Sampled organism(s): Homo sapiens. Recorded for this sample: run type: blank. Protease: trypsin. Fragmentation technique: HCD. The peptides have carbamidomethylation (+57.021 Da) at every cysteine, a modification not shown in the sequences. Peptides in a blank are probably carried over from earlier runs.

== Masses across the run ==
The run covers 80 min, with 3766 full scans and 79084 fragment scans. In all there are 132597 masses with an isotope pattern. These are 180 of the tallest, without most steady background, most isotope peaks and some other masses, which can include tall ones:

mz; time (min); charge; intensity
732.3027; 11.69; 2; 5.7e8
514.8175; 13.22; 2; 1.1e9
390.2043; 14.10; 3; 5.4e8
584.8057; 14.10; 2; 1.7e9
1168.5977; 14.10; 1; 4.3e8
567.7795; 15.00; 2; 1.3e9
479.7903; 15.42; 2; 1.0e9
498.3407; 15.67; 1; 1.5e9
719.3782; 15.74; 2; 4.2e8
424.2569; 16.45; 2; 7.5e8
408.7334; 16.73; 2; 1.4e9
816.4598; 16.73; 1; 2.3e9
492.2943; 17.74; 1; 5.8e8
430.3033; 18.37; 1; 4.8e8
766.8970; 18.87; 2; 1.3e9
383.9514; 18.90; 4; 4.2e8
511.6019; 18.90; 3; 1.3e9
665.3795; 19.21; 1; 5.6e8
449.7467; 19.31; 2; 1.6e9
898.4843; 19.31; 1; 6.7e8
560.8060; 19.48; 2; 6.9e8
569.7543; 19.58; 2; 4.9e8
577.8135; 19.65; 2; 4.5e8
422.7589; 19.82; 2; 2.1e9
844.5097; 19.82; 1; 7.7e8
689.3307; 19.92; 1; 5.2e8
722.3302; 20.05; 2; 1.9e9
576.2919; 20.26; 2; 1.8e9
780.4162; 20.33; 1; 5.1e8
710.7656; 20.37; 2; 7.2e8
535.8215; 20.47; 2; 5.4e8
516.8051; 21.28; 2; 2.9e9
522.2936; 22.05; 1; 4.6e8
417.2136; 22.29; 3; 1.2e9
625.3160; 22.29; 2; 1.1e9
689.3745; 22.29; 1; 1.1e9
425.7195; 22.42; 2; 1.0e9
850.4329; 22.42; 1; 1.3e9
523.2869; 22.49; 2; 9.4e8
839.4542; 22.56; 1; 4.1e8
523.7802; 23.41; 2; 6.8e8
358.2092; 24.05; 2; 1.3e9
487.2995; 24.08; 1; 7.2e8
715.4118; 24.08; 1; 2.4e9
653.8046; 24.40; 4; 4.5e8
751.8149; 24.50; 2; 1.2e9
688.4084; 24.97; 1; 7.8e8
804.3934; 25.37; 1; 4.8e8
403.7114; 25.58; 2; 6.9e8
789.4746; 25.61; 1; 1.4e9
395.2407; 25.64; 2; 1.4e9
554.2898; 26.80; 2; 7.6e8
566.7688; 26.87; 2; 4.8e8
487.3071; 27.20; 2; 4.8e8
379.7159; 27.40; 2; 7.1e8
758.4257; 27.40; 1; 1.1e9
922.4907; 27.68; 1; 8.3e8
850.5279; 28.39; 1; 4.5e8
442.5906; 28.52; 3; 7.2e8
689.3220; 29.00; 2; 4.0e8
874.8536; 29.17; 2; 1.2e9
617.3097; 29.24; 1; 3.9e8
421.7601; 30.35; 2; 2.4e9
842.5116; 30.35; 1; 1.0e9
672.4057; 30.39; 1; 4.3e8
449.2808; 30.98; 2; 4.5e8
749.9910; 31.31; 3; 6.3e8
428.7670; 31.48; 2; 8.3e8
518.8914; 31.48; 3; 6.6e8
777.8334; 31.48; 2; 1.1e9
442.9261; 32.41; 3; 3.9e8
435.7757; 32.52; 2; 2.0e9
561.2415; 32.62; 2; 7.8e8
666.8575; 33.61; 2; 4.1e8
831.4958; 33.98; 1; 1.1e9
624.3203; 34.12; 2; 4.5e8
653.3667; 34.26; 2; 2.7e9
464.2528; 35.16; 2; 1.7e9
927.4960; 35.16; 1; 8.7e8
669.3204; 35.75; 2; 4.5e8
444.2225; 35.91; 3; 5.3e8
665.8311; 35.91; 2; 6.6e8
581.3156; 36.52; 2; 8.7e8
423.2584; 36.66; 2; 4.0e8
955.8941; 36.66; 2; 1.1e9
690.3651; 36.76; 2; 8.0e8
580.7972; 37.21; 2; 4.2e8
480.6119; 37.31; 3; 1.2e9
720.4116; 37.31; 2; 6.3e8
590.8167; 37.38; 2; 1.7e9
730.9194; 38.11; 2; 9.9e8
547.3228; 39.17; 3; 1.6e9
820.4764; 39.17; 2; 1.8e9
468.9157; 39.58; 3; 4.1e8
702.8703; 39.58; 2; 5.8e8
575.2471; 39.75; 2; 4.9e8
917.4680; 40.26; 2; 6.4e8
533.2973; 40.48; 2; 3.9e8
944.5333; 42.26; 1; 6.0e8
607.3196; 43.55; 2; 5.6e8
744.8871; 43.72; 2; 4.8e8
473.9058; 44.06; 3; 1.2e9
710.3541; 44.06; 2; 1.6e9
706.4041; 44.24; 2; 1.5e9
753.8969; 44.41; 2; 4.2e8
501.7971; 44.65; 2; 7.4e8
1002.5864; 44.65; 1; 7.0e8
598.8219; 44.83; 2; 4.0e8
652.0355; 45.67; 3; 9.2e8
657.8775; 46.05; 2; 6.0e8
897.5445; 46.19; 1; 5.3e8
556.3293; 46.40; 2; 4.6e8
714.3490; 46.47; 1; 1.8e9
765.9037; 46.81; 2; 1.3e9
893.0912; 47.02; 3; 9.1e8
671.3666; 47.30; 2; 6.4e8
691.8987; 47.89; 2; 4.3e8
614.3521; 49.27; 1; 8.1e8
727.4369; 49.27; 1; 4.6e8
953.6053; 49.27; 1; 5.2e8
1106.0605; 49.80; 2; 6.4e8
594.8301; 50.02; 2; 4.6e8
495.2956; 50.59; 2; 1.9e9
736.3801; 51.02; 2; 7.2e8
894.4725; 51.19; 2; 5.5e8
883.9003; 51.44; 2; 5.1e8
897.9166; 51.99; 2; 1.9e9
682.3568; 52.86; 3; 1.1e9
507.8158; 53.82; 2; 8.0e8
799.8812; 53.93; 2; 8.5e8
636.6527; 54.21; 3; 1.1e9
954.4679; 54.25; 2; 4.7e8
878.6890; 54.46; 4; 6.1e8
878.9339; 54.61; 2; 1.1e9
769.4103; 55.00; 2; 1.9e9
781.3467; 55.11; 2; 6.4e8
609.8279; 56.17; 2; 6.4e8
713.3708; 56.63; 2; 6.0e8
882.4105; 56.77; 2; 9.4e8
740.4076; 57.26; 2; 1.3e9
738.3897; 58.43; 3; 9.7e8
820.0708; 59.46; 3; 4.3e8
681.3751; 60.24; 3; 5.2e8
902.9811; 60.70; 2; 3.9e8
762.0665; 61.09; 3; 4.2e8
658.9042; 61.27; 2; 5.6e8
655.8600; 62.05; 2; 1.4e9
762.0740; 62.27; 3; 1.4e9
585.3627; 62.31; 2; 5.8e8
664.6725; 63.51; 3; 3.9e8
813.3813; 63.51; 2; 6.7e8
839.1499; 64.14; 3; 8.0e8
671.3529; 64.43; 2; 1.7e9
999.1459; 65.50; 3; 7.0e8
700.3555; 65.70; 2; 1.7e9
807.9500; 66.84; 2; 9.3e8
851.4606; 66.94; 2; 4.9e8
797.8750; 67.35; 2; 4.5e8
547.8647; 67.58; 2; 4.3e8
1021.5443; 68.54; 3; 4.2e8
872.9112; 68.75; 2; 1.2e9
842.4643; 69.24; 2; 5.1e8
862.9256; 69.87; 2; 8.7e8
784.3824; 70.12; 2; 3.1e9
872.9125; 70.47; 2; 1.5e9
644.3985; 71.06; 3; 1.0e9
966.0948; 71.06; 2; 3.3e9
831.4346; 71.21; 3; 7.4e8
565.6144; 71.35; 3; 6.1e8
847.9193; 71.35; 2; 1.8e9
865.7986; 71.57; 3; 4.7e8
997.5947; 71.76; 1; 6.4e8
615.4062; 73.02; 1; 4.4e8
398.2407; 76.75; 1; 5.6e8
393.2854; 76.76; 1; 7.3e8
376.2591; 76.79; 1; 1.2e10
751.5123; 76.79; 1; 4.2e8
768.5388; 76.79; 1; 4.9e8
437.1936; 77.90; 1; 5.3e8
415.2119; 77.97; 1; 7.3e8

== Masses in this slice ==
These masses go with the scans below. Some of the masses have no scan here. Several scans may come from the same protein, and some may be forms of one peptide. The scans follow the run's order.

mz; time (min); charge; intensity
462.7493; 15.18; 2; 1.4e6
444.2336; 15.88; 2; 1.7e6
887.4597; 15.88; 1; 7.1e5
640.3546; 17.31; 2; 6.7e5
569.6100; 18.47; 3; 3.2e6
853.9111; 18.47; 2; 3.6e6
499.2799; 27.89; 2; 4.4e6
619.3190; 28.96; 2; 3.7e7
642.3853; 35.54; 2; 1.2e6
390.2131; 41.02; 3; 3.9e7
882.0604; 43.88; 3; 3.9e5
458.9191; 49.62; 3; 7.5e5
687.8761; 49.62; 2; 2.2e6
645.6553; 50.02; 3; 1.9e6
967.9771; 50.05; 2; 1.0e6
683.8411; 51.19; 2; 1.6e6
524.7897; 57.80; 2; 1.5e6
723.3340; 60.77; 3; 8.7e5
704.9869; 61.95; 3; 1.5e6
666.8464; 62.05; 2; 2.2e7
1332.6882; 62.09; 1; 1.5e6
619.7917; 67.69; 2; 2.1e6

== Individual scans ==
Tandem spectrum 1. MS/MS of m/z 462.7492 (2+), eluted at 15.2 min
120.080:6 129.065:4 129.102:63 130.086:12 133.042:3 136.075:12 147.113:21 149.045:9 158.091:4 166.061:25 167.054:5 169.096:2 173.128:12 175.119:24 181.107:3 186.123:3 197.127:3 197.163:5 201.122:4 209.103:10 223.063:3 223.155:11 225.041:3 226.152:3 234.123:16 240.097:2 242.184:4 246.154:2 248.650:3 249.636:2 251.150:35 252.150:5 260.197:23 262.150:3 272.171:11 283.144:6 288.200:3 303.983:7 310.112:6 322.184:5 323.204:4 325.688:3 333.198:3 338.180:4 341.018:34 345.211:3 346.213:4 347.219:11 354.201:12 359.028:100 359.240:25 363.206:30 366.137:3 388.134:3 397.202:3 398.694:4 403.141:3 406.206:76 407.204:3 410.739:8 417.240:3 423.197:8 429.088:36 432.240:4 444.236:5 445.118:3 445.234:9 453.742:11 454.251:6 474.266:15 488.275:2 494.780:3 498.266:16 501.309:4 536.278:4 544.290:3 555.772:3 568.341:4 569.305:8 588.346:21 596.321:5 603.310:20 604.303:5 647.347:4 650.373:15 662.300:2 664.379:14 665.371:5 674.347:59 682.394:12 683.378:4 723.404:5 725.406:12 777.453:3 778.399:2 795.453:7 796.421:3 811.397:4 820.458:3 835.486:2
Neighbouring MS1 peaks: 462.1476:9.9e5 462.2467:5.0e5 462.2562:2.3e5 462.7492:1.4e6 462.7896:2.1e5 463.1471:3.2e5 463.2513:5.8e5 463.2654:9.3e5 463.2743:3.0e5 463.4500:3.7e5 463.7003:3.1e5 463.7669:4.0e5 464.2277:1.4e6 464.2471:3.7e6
Annotation: 158.091 y1-NH3, 175.119 y1, 223.155 a2, 251.150 b2, 288.200 y2, 322.184 b3, 359.240 y3, 397.202 y7-H2O 2+, 406.206 y7 2+, 453.742 p-H2O 2+, 474.266 y4, 603.310 y5, 674.347 y6, 811.397 y7
Plausible peptides:
1. IHAEN[+0.9840]AIR - high, 98%
Source protein: Charged multivesicular body protein 1b (CHMP1B, Q7LBR1)

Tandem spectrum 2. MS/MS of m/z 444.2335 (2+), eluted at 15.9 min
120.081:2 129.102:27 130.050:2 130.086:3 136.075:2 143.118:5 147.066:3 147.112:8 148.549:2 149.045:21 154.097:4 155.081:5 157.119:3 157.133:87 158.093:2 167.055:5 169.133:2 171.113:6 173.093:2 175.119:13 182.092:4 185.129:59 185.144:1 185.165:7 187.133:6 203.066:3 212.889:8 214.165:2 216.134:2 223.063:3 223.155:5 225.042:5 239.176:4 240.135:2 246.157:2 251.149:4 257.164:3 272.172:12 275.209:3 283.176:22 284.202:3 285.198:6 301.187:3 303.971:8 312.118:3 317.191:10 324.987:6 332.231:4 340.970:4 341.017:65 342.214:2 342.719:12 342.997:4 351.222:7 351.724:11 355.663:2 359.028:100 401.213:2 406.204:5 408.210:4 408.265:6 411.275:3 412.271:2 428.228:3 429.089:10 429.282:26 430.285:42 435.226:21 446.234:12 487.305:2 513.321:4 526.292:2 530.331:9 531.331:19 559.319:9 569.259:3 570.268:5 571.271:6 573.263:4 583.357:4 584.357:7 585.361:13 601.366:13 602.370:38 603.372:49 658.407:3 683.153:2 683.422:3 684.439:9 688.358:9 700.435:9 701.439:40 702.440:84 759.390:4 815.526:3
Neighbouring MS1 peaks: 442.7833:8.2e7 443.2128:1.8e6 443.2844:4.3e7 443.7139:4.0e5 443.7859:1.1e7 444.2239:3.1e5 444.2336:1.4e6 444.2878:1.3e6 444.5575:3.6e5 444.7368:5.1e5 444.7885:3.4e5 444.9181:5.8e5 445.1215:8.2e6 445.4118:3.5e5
Annotation: 158.093 y1-NH3, 175.119 y1, 182.092 b2-H2O, 246.157 y2, 312.118 b3-NH3, 317.191 y3, 428.228 y4-H2O, 435.226 p-H2O 2+, 446.234 y4, 559.319 y5, 571.271 b5, 688.358 y6, 759.390 y7
Plausible peptides:
1. QAELEAAR - fairly high, 90%
Source protein: DnaJ homolog subfamily C member 2 (DNAJC2, Q99543) (or a close relative)
Probably co-isolated: ALVATPGKK/2 at m/z 442.78, with 147.112 y1, 185.129 b2, 275.209 y2, 429.282 y4, 530.331 y5, 601.366 y6, 700.435 y7

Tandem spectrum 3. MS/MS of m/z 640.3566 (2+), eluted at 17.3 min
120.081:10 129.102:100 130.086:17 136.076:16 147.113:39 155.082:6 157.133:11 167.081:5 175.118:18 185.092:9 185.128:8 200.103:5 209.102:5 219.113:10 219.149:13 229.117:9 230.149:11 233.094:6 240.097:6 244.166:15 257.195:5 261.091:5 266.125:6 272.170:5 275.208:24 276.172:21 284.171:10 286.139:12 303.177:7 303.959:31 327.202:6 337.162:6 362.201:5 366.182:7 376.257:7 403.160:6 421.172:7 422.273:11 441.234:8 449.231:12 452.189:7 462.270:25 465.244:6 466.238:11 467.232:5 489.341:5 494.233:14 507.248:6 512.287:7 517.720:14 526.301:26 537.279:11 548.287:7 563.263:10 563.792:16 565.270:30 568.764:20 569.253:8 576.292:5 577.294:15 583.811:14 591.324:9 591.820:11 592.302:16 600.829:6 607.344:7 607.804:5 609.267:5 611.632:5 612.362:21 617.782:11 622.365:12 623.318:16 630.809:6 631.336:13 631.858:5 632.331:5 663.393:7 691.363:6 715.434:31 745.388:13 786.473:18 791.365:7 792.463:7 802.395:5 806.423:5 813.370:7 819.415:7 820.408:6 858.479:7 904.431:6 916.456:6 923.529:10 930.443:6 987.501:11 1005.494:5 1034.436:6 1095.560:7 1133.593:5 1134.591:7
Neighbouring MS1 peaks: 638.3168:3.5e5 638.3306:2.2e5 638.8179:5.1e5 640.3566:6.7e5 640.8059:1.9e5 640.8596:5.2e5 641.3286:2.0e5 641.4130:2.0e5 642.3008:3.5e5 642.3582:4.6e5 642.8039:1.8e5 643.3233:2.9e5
Annotation: 129.102 y1-H2O, 130.086 y1-NH3, 147.113 y1, 229.117 b2, 257.195 y2-H2O, 266.125 internal-GAH, 275.208 y2, 286.139 b3, 337.162 internal-GAHA, 376.257 y3, 441.234 internal-PELT, 462.270 y8 2+, 466.238 a5, 489.341 y4, 494.233 b5, 526.301 y10 2+, 537.279 a6, 565.270 b6, 583.811 y11 2+, 715.434 y6, 786.473 y7, 791.365 b8, 923.529 y8, 987.501 b10-H2O, 1005.494 b10, 1133.593 b11
Plausible peptides:
1. LDGAHAPELTKK - high, 99%
Source protein: Glutaredoxin-3 (GLRX3, O76003)

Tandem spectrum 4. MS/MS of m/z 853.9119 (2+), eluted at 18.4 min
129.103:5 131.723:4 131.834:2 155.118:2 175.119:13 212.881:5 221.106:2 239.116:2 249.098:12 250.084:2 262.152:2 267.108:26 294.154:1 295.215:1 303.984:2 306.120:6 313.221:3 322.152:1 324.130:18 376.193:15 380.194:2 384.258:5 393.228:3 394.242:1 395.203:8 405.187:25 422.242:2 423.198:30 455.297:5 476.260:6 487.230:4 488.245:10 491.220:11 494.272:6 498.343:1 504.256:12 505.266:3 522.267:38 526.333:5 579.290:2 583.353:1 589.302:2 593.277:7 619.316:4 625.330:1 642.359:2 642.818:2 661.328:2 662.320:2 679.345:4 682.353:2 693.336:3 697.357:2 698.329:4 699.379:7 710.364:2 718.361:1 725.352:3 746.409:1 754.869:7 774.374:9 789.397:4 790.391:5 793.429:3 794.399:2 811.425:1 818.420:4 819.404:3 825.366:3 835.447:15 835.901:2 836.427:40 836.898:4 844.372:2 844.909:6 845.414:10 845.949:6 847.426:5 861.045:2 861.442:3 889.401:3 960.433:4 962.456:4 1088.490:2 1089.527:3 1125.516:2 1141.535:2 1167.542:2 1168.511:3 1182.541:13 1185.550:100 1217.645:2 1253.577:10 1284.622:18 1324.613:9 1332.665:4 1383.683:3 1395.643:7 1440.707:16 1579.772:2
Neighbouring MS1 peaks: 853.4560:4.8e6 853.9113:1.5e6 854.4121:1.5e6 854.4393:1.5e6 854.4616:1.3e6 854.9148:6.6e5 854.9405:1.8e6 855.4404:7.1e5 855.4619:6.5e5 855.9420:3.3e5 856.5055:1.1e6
Annotation: 175.119 y1, 239.116 a2, 249.098 b2-H2O, 267.108 b2, 294.154 internal-HGV, 306.120 b3-H2O, 324.130 b3, 395.203 a4, 405.187 b4-H2O, 423.198 b4, 488.245 y4, 494.272 a5, 504.256 b5-H2O, 522.267 b5, 593.277 y11 2+, 619.316 b6, 642.818 y12 2+, 774.374 y7, 818.420 b8, 844.909 p-H2O 2+, 845.414 p-H2O 2+ 13C, 889.401 y8, 960.433 y9, 1088.490 y10, 1167.542 y11-H2O, 1168.511 y11-NH3, 1185.550 y11, 1284.622 y12, 1383.683 y13, 1440.707 y14
Plausible peptides:
1. EHGVVPQADNATPSER - high, 99%
Source protein: DnaJ homolog subfamily C member 2 (DNAJC2, Q99543)

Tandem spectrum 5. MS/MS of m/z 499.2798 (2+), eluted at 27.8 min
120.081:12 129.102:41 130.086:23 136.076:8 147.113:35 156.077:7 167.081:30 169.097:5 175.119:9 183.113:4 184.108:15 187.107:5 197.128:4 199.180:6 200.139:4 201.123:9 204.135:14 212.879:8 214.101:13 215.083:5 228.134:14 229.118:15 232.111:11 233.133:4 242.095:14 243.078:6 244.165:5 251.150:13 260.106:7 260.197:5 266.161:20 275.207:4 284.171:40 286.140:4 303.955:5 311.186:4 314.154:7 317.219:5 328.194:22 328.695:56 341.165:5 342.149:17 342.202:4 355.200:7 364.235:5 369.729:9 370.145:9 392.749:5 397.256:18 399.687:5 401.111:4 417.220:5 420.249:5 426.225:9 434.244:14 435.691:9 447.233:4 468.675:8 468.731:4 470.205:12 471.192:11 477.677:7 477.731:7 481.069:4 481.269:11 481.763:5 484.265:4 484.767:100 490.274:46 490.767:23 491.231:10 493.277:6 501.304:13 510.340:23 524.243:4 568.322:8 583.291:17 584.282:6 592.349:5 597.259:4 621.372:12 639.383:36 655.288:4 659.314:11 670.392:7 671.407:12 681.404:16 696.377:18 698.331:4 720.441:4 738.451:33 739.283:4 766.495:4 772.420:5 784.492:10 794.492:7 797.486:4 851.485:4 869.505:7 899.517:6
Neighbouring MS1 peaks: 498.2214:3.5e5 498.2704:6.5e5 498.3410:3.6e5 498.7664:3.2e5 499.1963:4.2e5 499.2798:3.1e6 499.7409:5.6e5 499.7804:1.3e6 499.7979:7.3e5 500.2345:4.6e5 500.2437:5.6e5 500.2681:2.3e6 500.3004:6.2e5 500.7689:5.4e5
Annotation: 129.102 y1-H2O, 130.086 y1-NH3, 147.113 y1, 232.111 a2, 242.095 b2-H2O, 243.078 b2-NH3, 260.106 b2, 266.161 y2-H2O, 284.171 y2, 311.186 y5-H2O 2+, 341.165 b3-H2O, 342.149 b3-NH3, 342.202 internal-VEI, 364.235 internal-ILH, 369.729 y6 2+, 397.256 y3, 417.220 b7-H2O 2+, 426.225 b7 2+, 470.205 b4-H2O, 471.192 b4-NH3, 490.274 p-H2O 2+, 490.767 p-NH3 2+, 493.277 internal-EILH, 510.340 y4, 583.291 b5-H2O, 621.372 y5-H2O, 639.383 y5, 696.377 b6-H2O, 720.441 y6-H2O, 738.451 y6, 851.485 y7-H2O
Plausible peptides:
1. QMVEILHK - high, 99%
Source protein: Glutaredoxin-3 (GLRX3, O76003)

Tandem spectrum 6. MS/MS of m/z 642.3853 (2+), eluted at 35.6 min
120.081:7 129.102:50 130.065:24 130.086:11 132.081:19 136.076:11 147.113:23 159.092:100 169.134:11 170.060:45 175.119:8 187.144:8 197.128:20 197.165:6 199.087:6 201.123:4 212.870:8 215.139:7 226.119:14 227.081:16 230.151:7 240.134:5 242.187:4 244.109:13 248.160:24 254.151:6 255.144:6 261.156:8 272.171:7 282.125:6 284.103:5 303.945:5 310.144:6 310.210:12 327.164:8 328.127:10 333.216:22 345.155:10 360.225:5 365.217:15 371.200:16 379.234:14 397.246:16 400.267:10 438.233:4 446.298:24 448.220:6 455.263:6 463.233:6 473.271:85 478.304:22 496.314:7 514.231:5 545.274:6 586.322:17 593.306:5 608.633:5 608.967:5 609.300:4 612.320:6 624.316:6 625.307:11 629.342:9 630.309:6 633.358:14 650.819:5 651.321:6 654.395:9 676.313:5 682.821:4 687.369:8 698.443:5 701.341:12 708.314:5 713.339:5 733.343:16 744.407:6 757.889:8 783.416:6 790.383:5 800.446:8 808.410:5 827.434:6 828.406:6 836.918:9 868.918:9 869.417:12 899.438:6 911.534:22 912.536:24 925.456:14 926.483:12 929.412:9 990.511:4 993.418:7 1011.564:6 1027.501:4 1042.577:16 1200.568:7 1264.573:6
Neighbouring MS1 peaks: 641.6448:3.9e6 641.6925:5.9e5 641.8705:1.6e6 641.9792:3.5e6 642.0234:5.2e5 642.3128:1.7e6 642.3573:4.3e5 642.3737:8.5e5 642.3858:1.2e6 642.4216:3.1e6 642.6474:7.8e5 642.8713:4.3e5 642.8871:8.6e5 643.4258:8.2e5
Annotation: 129.102 y1-H2O, 130.086 y1-NH3, 147.113 y1, 242.187 b2, 261.156 y2, 360.225 y3, 586.322 y5, 687.369 y6, 698.443 b6, 800.446 y7, 1042.577 y9
Plausible peptides:
1. KIEILTPEVNK - fairly high, 90%
Source protein: Pre-mRNA-splicing factor 18 (PRPF18, Q99633)

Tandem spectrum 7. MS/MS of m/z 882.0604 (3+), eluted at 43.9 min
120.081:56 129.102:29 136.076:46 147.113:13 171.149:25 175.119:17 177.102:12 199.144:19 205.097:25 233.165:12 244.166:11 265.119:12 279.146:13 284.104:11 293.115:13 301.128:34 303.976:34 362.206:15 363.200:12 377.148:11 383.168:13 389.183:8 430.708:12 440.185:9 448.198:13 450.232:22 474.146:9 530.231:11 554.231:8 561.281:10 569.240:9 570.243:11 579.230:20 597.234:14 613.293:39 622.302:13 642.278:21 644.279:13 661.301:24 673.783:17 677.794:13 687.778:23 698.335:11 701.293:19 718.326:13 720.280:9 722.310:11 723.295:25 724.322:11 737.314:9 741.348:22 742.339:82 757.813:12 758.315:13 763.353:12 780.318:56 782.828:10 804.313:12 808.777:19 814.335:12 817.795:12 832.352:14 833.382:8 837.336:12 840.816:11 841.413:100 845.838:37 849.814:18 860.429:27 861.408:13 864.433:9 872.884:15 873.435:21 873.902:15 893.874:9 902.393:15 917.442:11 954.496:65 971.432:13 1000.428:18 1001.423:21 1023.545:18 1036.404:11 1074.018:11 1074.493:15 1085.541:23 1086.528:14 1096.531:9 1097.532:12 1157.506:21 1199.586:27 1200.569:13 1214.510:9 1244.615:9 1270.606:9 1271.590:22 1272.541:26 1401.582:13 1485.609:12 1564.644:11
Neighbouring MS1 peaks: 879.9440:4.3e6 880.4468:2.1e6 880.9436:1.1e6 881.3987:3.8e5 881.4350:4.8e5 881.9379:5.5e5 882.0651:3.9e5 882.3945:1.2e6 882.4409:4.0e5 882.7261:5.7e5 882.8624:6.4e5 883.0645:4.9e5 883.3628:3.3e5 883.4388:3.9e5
Annotation: 120.081 imm. F, 136.076 imm. Y, 175.119 y1, 265.119 internal-EY-CO, 293.115 internal-EY, 301.128 b2, 363.200 y3, 448.198 b3, 450.232 y4, 561.281 b4, 570.243 b10-H2O 2+, 613.293 y5, 687.778 b12 2+, 698.335 b5, 723.295 b13 2+, 724.322 y6-H2O, 742.339 y6, 780.318 b14 2+, 837.336 b15-NH3 2+, 841.413 y7, 845.838 b15 2+, 893.874 b16-NH3 2+, 902.393 b16 2+, 954.496 y8, 971.432 b8, 1085.541 y9, 1157.506 b10, 1199.586 y10, 1214.510 b11, 1270.606 y11
Plausible peptides:
1. YHFLHSADGEGCANMLVEYSTSR - high, 99%
Source protein: Golgi to ER traffic protein 4 homolog (GET4, Q7L5D6)

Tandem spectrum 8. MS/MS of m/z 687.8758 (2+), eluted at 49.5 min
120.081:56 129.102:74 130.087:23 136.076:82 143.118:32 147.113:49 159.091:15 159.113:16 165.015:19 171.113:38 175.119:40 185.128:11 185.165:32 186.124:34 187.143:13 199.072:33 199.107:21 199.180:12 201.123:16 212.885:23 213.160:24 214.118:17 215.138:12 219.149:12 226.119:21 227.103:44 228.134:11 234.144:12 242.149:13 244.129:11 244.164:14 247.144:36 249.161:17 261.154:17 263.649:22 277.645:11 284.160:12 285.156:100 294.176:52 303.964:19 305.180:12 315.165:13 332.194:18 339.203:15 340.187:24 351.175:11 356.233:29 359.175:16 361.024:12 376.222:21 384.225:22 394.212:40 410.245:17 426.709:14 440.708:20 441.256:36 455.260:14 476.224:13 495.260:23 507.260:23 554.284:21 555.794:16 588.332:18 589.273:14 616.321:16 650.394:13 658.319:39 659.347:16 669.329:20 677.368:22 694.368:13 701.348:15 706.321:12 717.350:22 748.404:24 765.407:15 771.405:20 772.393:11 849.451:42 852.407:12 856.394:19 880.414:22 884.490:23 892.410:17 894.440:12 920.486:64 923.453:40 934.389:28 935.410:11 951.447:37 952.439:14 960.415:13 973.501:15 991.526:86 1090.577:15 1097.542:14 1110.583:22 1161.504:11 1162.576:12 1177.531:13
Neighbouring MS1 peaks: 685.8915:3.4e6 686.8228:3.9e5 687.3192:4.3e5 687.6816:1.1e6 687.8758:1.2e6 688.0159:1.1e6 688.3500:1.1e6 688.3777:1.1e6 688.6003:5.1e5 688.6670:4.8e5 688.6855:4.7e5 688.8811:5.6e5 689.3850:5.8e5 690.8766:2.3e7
Annotation: 129.102 y1-H2O, 130.087 y1-NH3, 143.118 a2, 147.113 y1, 171.113 b2, 226.119 internal-AAT-H2O, 234.144 y2, 242.149 internal-VAA, 244.129 internal-AAT, 285.156 b3, 305.180 y3, 315.165 internal-AATA, 376.222 y4, 384.225 b4, 455.260 b5, 507.260 y5, 659.347 y7-H2O, 677.368 y7, 748.404 y8, 849.451 y9, 920.486 y10, 991.526 y11
Plausible peptides:
1. GLNVAATAAVMAASK - high, 99%
Source protein: Receptor expression-enhancing protein 1 (REEP1, Q9H902)

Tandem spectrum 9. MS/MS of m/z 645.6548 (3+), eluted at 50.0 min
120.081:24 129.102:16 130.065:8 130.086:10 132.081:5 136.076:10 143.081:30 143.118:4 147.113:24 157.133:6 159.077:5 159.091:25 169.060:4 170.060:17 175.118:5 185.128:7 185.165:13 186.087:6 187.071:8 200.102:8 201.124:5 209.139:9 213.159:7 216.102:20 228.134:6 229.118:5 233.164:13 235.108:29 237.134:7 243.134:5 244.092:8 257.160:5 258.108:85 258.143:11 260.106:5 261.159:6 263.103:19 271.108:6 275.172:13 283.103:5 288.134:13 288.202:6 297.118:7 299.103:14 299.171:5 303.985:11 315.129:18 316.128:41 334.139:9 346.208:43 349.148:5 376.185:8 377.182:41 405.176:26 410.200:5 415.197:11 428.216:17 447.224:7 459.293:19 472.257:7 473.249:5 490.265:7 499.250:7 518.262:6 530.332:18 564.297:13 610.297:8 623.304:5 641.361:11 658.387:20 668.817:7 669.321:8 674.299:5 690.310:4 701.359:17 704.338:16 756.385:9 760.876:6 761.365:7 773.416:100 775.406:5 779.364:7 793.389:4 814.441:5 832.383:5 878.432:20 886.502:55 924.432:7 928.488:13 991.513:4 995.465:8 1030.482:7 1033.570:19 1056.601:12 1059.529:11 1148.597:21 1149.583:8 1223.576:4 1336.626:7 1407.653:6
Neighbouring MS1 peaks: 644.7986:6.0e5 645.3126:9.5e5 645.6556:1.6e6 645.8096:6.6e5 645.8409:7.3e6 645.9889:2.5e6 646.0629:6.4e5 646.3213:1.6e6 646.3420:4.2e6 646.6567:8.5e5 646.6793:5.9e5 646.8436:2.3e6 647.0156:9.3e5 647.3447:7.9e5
Annotation: 129.102 y1-H2O, 130.086 y1-NH3, 136.076 imm. Y, 147.113 y1, 159.091 imm. W, 288.134 a2, 316.128 b2, 415.197 b3, 564.297 y6, 668.817 y12 2+, 669.321 y12 2+ 13C, 701.359 y7, 704.338 y13 2+, 760.876 y14 2+, 814.441 y8, 928.488 y9, 1059.529 y10, 1336.626 y12, 1407.653 y13
Plausible peptides:
1. WEVIANYMNIHSSSGVK - high, 99%
Source protein: DnaJ homolog subfamily C member 2 (DNAJC2, Q99543)

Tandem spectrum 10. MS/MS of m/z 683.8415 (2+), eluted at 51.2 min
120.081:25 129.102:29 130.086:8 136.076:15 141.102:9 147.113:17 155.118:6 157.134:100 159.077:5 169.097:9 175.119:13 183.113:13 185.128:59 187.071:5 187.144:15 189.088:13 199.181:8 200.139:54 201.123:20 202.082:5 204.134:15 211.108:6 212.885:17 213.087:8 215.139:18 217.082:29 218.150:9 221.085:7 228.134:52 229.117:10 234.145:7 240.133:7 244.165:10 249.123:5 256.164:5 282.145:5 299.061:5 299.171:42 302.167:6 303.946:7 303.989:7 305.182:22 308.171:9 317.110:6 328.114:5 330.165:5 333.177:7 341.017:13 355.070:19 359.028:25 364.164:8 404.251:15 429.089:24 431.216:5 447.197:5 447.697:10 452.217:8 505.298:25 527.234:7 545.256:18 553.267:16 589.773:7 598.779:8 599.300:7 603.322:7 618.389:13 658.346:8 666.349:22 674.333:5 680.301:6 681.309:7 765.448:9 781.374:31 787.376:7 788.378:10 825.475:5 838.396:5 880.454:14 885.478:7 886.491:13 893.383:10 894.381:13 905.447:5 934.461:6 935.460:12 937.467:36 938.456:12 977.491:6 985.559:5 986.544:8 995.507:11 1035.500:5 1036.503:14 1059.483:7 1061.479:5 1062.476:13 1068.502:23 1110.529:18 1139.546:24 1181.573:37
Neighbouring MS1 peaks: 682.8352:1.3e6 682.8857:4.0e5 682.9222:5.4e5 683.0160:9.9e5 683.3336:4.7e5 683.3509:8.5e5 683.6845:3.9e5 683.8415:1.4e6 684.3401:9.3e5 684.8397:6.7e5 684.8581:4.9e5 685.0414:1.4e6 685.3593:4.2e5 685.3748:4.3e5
Annotation: 129.102 y1-H2O, 130.086 y1-NH3, 147.113 y1, 200.139 a2, 211.108 b2-NH3, 228.134 b2, 234.145 y2, 282.145 b3-NH3, 299.171 b3, 330.165 internal-N[+0.9840]LT, 452.217 y4, 553.267 y5, 666.349 y6, 781.374 y7, 937.467 y9, 1068.502 y10, 1139.546 y11
Plausible peptides:
1. NLAMGVN[+0.9840]LTSMSK - high, 99%
Source protein: Proliferating cell nuclear antigen (PCNA, P12004)

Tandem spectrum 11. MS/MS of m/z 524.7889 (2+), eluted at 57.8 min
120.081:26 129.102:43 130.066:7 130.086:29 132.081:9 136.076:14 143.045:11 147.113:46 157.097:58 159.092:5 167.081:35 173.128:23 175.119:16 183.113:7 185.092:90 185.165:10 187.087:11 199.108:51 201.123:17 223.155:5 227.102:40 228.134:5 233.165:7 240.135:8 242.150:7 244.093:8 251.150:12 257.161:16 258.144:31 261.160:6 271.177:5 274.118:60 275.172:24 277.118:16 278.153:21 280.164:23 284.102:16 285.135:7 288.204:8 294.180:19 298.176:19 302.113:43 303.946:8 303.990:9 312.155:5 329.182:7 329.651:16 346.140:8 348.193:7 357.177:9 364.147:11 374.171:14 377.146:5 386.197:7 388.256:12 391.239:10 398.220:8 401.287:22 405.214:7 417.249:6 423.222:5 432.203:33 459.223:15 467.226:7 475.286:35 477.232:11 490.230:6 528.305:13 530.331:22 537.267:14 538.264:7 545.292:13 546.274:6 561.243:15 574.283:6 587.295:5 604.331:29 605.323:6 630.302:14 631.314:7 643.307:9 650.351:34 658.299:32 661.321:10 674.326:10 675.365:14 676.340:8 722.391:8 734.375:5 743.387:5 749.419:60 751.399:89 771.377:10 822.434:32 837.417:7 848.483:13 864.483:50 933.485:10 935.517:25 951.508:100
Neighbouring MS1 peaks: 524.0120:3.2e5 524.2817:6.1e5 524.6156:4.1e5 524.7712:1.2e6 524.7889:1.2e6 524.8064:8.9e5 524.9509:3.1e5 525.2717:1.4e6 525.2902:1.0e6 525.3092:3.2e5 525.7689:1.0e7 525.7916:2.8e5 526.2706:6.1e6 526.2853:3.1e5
Annotation: 120.081 imm. F, 129.102 y1-H2O, 130.086 y1-NH3, 147.113 y1, 157.097 a2, 167.081 b2-H2O, 185.092 b2, 257.161 y2-H2O, 258.144 y2-NH3, 275.172 y2, 280.164 b3-H2O, 298.176 b3, 329.182 internal-SLQ, 348.193 internal-SIF, 388.256 y3, 475.286 y4, 477.232 internal-SIFE, 574.283 b5, 604.331 y5, 643.307 b6-H2O, 661.321 b6, 734.375 y6-NH3, 751.399 y6, 864.483 y7, 951.508 y8
Plausible peptides:
1. PSIFESLQK - high, 99%
Source protein: RuvB-like 1 (RUVBL1, Q9Y265)

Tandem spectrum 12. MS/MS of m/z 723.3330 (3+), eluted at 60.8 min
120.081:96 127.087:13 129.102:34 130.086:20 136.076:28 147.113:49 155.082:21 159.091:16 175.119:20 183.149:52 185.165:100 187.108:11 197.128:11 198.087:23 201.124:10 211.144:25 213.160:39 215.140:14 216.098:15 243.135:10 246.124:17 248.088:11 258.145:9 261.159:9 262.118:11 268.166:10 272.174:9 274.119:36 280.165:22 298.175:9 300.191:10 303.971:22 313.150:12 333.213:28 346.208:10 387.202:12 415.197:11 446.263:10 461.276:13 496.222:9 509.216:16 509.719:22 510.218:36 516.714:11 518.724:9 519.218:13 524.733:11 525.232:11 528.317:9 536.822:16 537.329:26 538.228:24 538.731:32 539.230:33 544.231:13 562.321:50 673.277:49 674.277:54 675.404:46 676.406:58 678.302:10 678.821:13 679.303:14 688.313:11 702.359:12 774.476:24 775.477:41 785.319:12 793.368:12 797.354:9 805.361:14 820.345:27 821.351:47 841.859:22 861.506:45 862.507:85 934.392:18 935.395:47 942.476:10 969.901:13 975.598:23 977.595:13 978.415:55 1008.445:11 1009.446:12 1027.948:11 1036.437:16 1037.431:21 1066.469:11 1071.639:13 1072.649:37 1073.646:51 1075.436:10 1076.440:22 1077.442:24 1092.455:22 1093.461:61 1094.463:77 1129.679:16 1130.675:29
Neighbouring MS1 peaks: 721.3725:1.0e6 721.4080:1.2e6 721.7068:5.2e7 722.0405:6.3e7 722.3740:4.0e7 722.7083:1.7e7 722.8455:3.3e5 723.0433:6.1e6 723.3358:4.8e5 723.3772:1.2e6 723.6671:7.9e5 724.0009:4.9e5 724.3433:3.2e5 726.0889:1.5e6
Annotation: 120.081 imm. F, 129.102 y1-H2O, 130.086 y1-NH3, 136.076 imm. Y, 147.113 y1, 159.091 imm. W, 185.165 a2, 213.160 b2, 258.145 y2-NH3, 300.191 b3, 346.208 y3, 387.202 internal-SWL, 785.319 y13 2+, 805.361 y7, 841.859 y14 2+, 969.901 y16-NH3 2+, 978.415 y16 2+, 1027.948 y17 2+
Plausible peptides:
1. IVSWLEYESSFSNEEAQK with a sodium ion in place of a proton (+21.982 Da); the site is not settled - low, 40%
Source protein: Peptidyl-prolyl cis-trans isomerase FKBP4 (FKBP4, Q02790), if the peptide is right

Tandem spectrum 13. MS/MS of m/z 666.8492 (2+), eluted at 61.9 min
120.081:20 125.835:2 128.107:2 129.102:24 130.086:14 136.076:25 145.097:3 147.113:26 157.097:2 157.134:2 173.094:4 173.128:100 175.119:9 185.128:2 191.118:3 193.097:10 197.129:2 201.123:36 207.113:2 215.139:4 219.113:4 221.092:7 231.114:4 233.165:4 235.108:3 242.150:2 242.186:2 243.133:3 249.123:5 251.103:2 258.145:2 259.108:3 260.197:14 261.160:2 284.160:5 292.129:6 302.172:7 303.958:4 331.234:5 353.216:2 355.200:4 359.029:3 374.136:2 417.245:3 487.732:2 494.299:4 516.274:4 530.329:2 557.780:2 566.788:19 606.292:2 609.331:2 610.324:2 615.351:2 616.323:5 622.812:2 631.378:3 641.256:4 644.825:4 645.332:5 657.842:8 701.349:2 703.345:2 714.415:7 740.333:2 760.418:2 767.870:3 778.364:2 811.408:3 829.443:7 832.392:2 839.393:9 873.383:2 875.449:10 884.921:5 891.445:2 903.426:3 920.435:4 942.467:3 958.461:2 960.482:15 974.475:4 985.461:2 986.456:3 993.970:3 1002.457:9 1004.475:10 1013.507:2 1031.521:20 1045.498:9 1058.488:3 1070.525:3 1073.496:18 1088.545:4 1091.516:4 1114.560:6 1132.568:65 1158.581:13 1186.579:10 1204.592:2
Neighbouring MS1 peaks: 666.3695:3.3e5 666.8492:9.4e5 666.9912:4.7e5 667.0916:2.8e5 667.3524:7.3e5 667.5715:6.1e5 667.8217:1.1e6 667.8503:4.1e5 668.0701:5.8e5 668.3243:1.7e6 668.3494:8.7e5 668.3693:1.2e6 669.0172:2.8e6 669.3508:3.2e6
Annotation: 129.102 y1-H2O, 130.086 y1-NH3, 147.113 y1, 242.186 b2, 260.197 y2, 353.216 b3-H2O, 657.842 p-H2O 2+, 811.408 b7-H2O, 958.461 b8, 1045.498 a9, 1073.496 b9, 1091.516 y9, 1158.581 a10, 1186.579 b10, 1204.592 y10
Plausible peptides:
1. KLEDTLEEDIK - high, 99%
Source protein: Nesprin-1 (SYNE1, Q8NF91)

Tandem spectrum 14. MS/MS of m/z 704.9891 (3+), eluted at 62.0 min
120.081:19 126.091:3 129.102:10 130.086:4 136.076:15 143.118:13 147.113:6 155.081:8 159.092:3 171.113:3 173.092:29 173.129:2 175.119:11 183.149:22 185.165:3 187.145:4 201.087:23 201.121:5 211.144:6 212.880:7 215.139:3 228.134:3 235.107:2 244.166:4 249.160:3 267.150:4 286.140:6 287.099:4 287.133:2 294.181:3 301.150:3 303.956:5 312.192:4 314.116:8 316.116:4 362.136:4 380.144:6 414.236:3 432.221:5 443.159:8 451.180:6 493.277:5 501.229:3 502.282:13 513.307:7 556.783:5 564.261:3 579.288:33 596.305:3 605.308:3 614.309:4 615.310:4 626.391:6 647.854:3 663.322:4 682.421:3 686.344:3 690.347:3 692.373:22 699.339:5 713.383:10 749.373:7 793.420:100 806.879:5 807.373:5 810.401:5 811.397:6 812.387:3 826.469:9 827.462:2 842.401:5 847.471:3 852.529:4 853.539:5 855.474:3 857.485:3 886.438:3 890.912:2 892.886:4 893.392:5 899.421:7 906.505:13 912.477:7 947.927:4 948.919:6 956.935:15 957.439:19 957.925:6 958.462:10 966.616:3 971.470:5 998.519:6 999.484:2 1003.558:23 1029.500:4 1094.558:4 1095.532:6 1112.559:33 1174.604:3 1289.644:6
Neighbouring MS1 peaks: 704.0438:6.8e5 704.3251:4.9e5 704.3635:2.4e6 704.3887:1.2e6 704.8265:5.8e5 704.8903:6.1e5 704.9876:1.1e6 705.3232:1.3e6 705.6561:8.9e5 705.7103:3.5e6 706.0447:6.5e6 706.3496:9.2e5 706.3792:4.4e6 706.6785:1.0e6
Annotation: 120.081 imm. F, 129.102 y1-H2O, 130.086 y1-NH3, 147.113 y1, 173.092 a2, 201.087 b2, 316.116 b3, 501.229 y4-NH3, 579.288 y10-NH3 2+, 615.310 y5, 686.344 y6, 806.879 y14 2+, 807.373 y14 2+ 13C, 842.401 y15 2+, 890.912 y16-NH3 2+, 899.421 y16 2+, 947.927 y17-H2O 2+, 956.935 y17 2+, 957.439 y17 2+ 13C, 1174.604 y10
Plausible peptides:
1. AEDNADTLALVFEAPNQEK with a potassium ion in place of a proton (+37.956 Da) (unlocalised) - low, 40%
Source protein: Proliferating cell nuclear antigen (PCNA, P12004), if the peptide is right

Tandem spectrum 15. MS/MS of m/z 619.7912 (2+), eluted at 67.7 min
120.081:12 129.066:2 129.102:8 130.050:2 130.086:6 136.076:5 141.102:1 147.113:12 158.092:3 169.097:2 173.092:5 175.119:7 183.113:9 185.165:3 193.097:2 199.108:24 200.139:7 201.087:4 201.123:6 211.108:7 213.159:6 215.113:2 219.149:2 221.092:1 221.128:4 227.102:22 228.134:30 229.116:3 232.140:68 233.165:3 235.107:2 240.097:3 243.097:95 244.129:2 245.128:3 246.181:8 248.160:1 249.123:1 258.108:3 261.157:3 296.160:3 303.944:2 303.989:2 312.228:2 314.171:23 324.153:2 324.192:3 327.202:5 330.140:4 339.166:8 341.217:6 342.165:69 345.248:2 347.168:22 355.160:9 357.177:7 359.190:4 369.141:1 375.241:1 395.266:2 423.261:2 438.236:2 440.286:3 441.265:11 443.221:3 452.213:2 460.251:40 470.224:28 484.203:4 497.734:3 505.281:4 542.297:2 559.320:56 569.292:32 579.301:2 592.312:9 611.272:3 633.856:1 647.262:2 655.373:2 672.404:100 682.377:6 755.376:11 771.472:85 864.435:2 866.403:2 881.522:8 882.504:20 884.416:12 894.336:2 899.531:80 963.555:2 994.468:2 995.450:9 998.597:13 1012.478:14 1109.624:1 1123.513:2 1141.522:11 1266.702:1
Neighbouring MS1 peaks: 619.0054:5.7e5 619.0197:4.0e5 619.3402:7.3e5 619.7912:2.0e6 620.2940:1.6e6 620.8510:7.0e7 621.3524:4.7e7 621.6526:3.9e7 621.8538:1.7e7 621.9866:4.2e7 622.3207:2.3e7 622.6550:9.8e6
Annotation: 129.102 y1-H2O, 130.086 y1-NH3, 136.076 imm. Y, 147.113 y1, 199.108 a2, 227.102 b2, 246.181 y2, 345.248 y3, 355.160 b3, 484.203 b4, 497.734 y8-H2O 2+, 505.281 y4, 592.312 y5, 611.272 p-NH3 2+, 647.262 b5, 755.376 y6, 866.403 y7-H2O, 884.416 y7, 894.336 b7, 994.468 y8-H2O, 995.450 y8-NH3, 1012.478 y8, 1123.513 y9-H2O, 1141.522 y9
Plausible peptides:
1. PEQEYSCVVK - high, 99%
Source protein: Proliferating cell nuclear antigen (PCNA, P12004)

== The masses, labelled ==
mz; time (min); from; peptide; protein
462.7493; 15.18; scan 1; IHAEN[+0.9840]AIR; CHMP1B
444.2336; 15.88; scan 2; QAELEAAR; DNAJC2 (or a close relative)
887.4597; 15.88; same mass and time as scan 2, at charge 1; QAELEAAR; DNAJC2 (or a close relative)
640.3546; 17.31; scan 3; LDGAHAPELTKK; GLRX3
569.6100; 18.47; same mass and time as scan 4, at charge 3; EHGVVPQADNATPSER; DNAJC2
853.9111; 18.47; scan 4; EHGVVPQADNATPSER; DNAJC2
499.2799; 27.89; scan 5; QMVEILHK; GLRX3
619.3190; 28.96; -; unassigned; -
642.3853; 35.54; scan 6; KIEILTPEVNK; PRPF18
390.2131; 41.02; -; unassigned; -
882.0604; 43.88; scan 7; YHFLHSADGEGCANMLVEYSTSR; GET4
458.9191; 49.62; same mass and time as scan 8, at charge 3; GLNVAATAAVMAASK; REEP1
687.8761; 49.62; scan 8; GLNVAATAAVMAASK; REEP1
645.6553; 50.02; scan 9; WEVIANYMNIHSSSGVK; DNAJC2
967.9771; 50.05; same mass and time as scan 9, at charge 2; WEVIANYMNIHSSSGVK; DNAJC2
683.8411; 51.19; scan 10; NLAMGVN[+0.9840]LTSMSK; PCNA
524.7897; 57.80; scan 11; PSIFESLQK; RUVBL1
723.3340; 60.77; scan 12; IVSWLEYESSFSNEEAQK plus a sodium ion in place of a proton (+21.982 Da), site not determined (only a guess); FKBP4, if the peptide is right
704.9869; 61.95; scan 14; AEDNADTLALVFEAPNQEK and a potassium ion in place of a proton (+37.956 Da), position not fixed by the fragments (only a guess); PCNA, if the peptide is right
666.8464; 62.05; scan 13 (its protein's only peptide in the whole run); KLEDTLEEDIK; SYNE1 (rests on one peptide)
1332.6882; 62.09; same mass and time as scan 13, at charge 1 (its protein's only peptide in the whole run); KLEDTLEEDIK; SYNE1 (rests on one peptide)
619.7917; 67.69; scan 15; PEQEYSCVVK; PCNA

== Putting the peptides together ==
- Scans 2, 4 and 9: 3 peptides of DnaJ homolog subfamily C member 2 (DNAJC2, Q99543). These scans cover residues 314-321, 477-493 and 528-543 of its 621 residues. 1 of the peptides could also come from a close relative.
- Scans 3 and 5: 2 peptides of Glutaredoxin-3 (GLRX3, O76003). These scans cover residues 100-111 and 164-171 of its 335 residues.
- Scans 10 and 15: 2 peptides of Proliferating cell nuclear antigen (PCNA, P12004). These scans cover residues 65-77 and 129-138 of its 261 residues. Scan 14 may belong here too.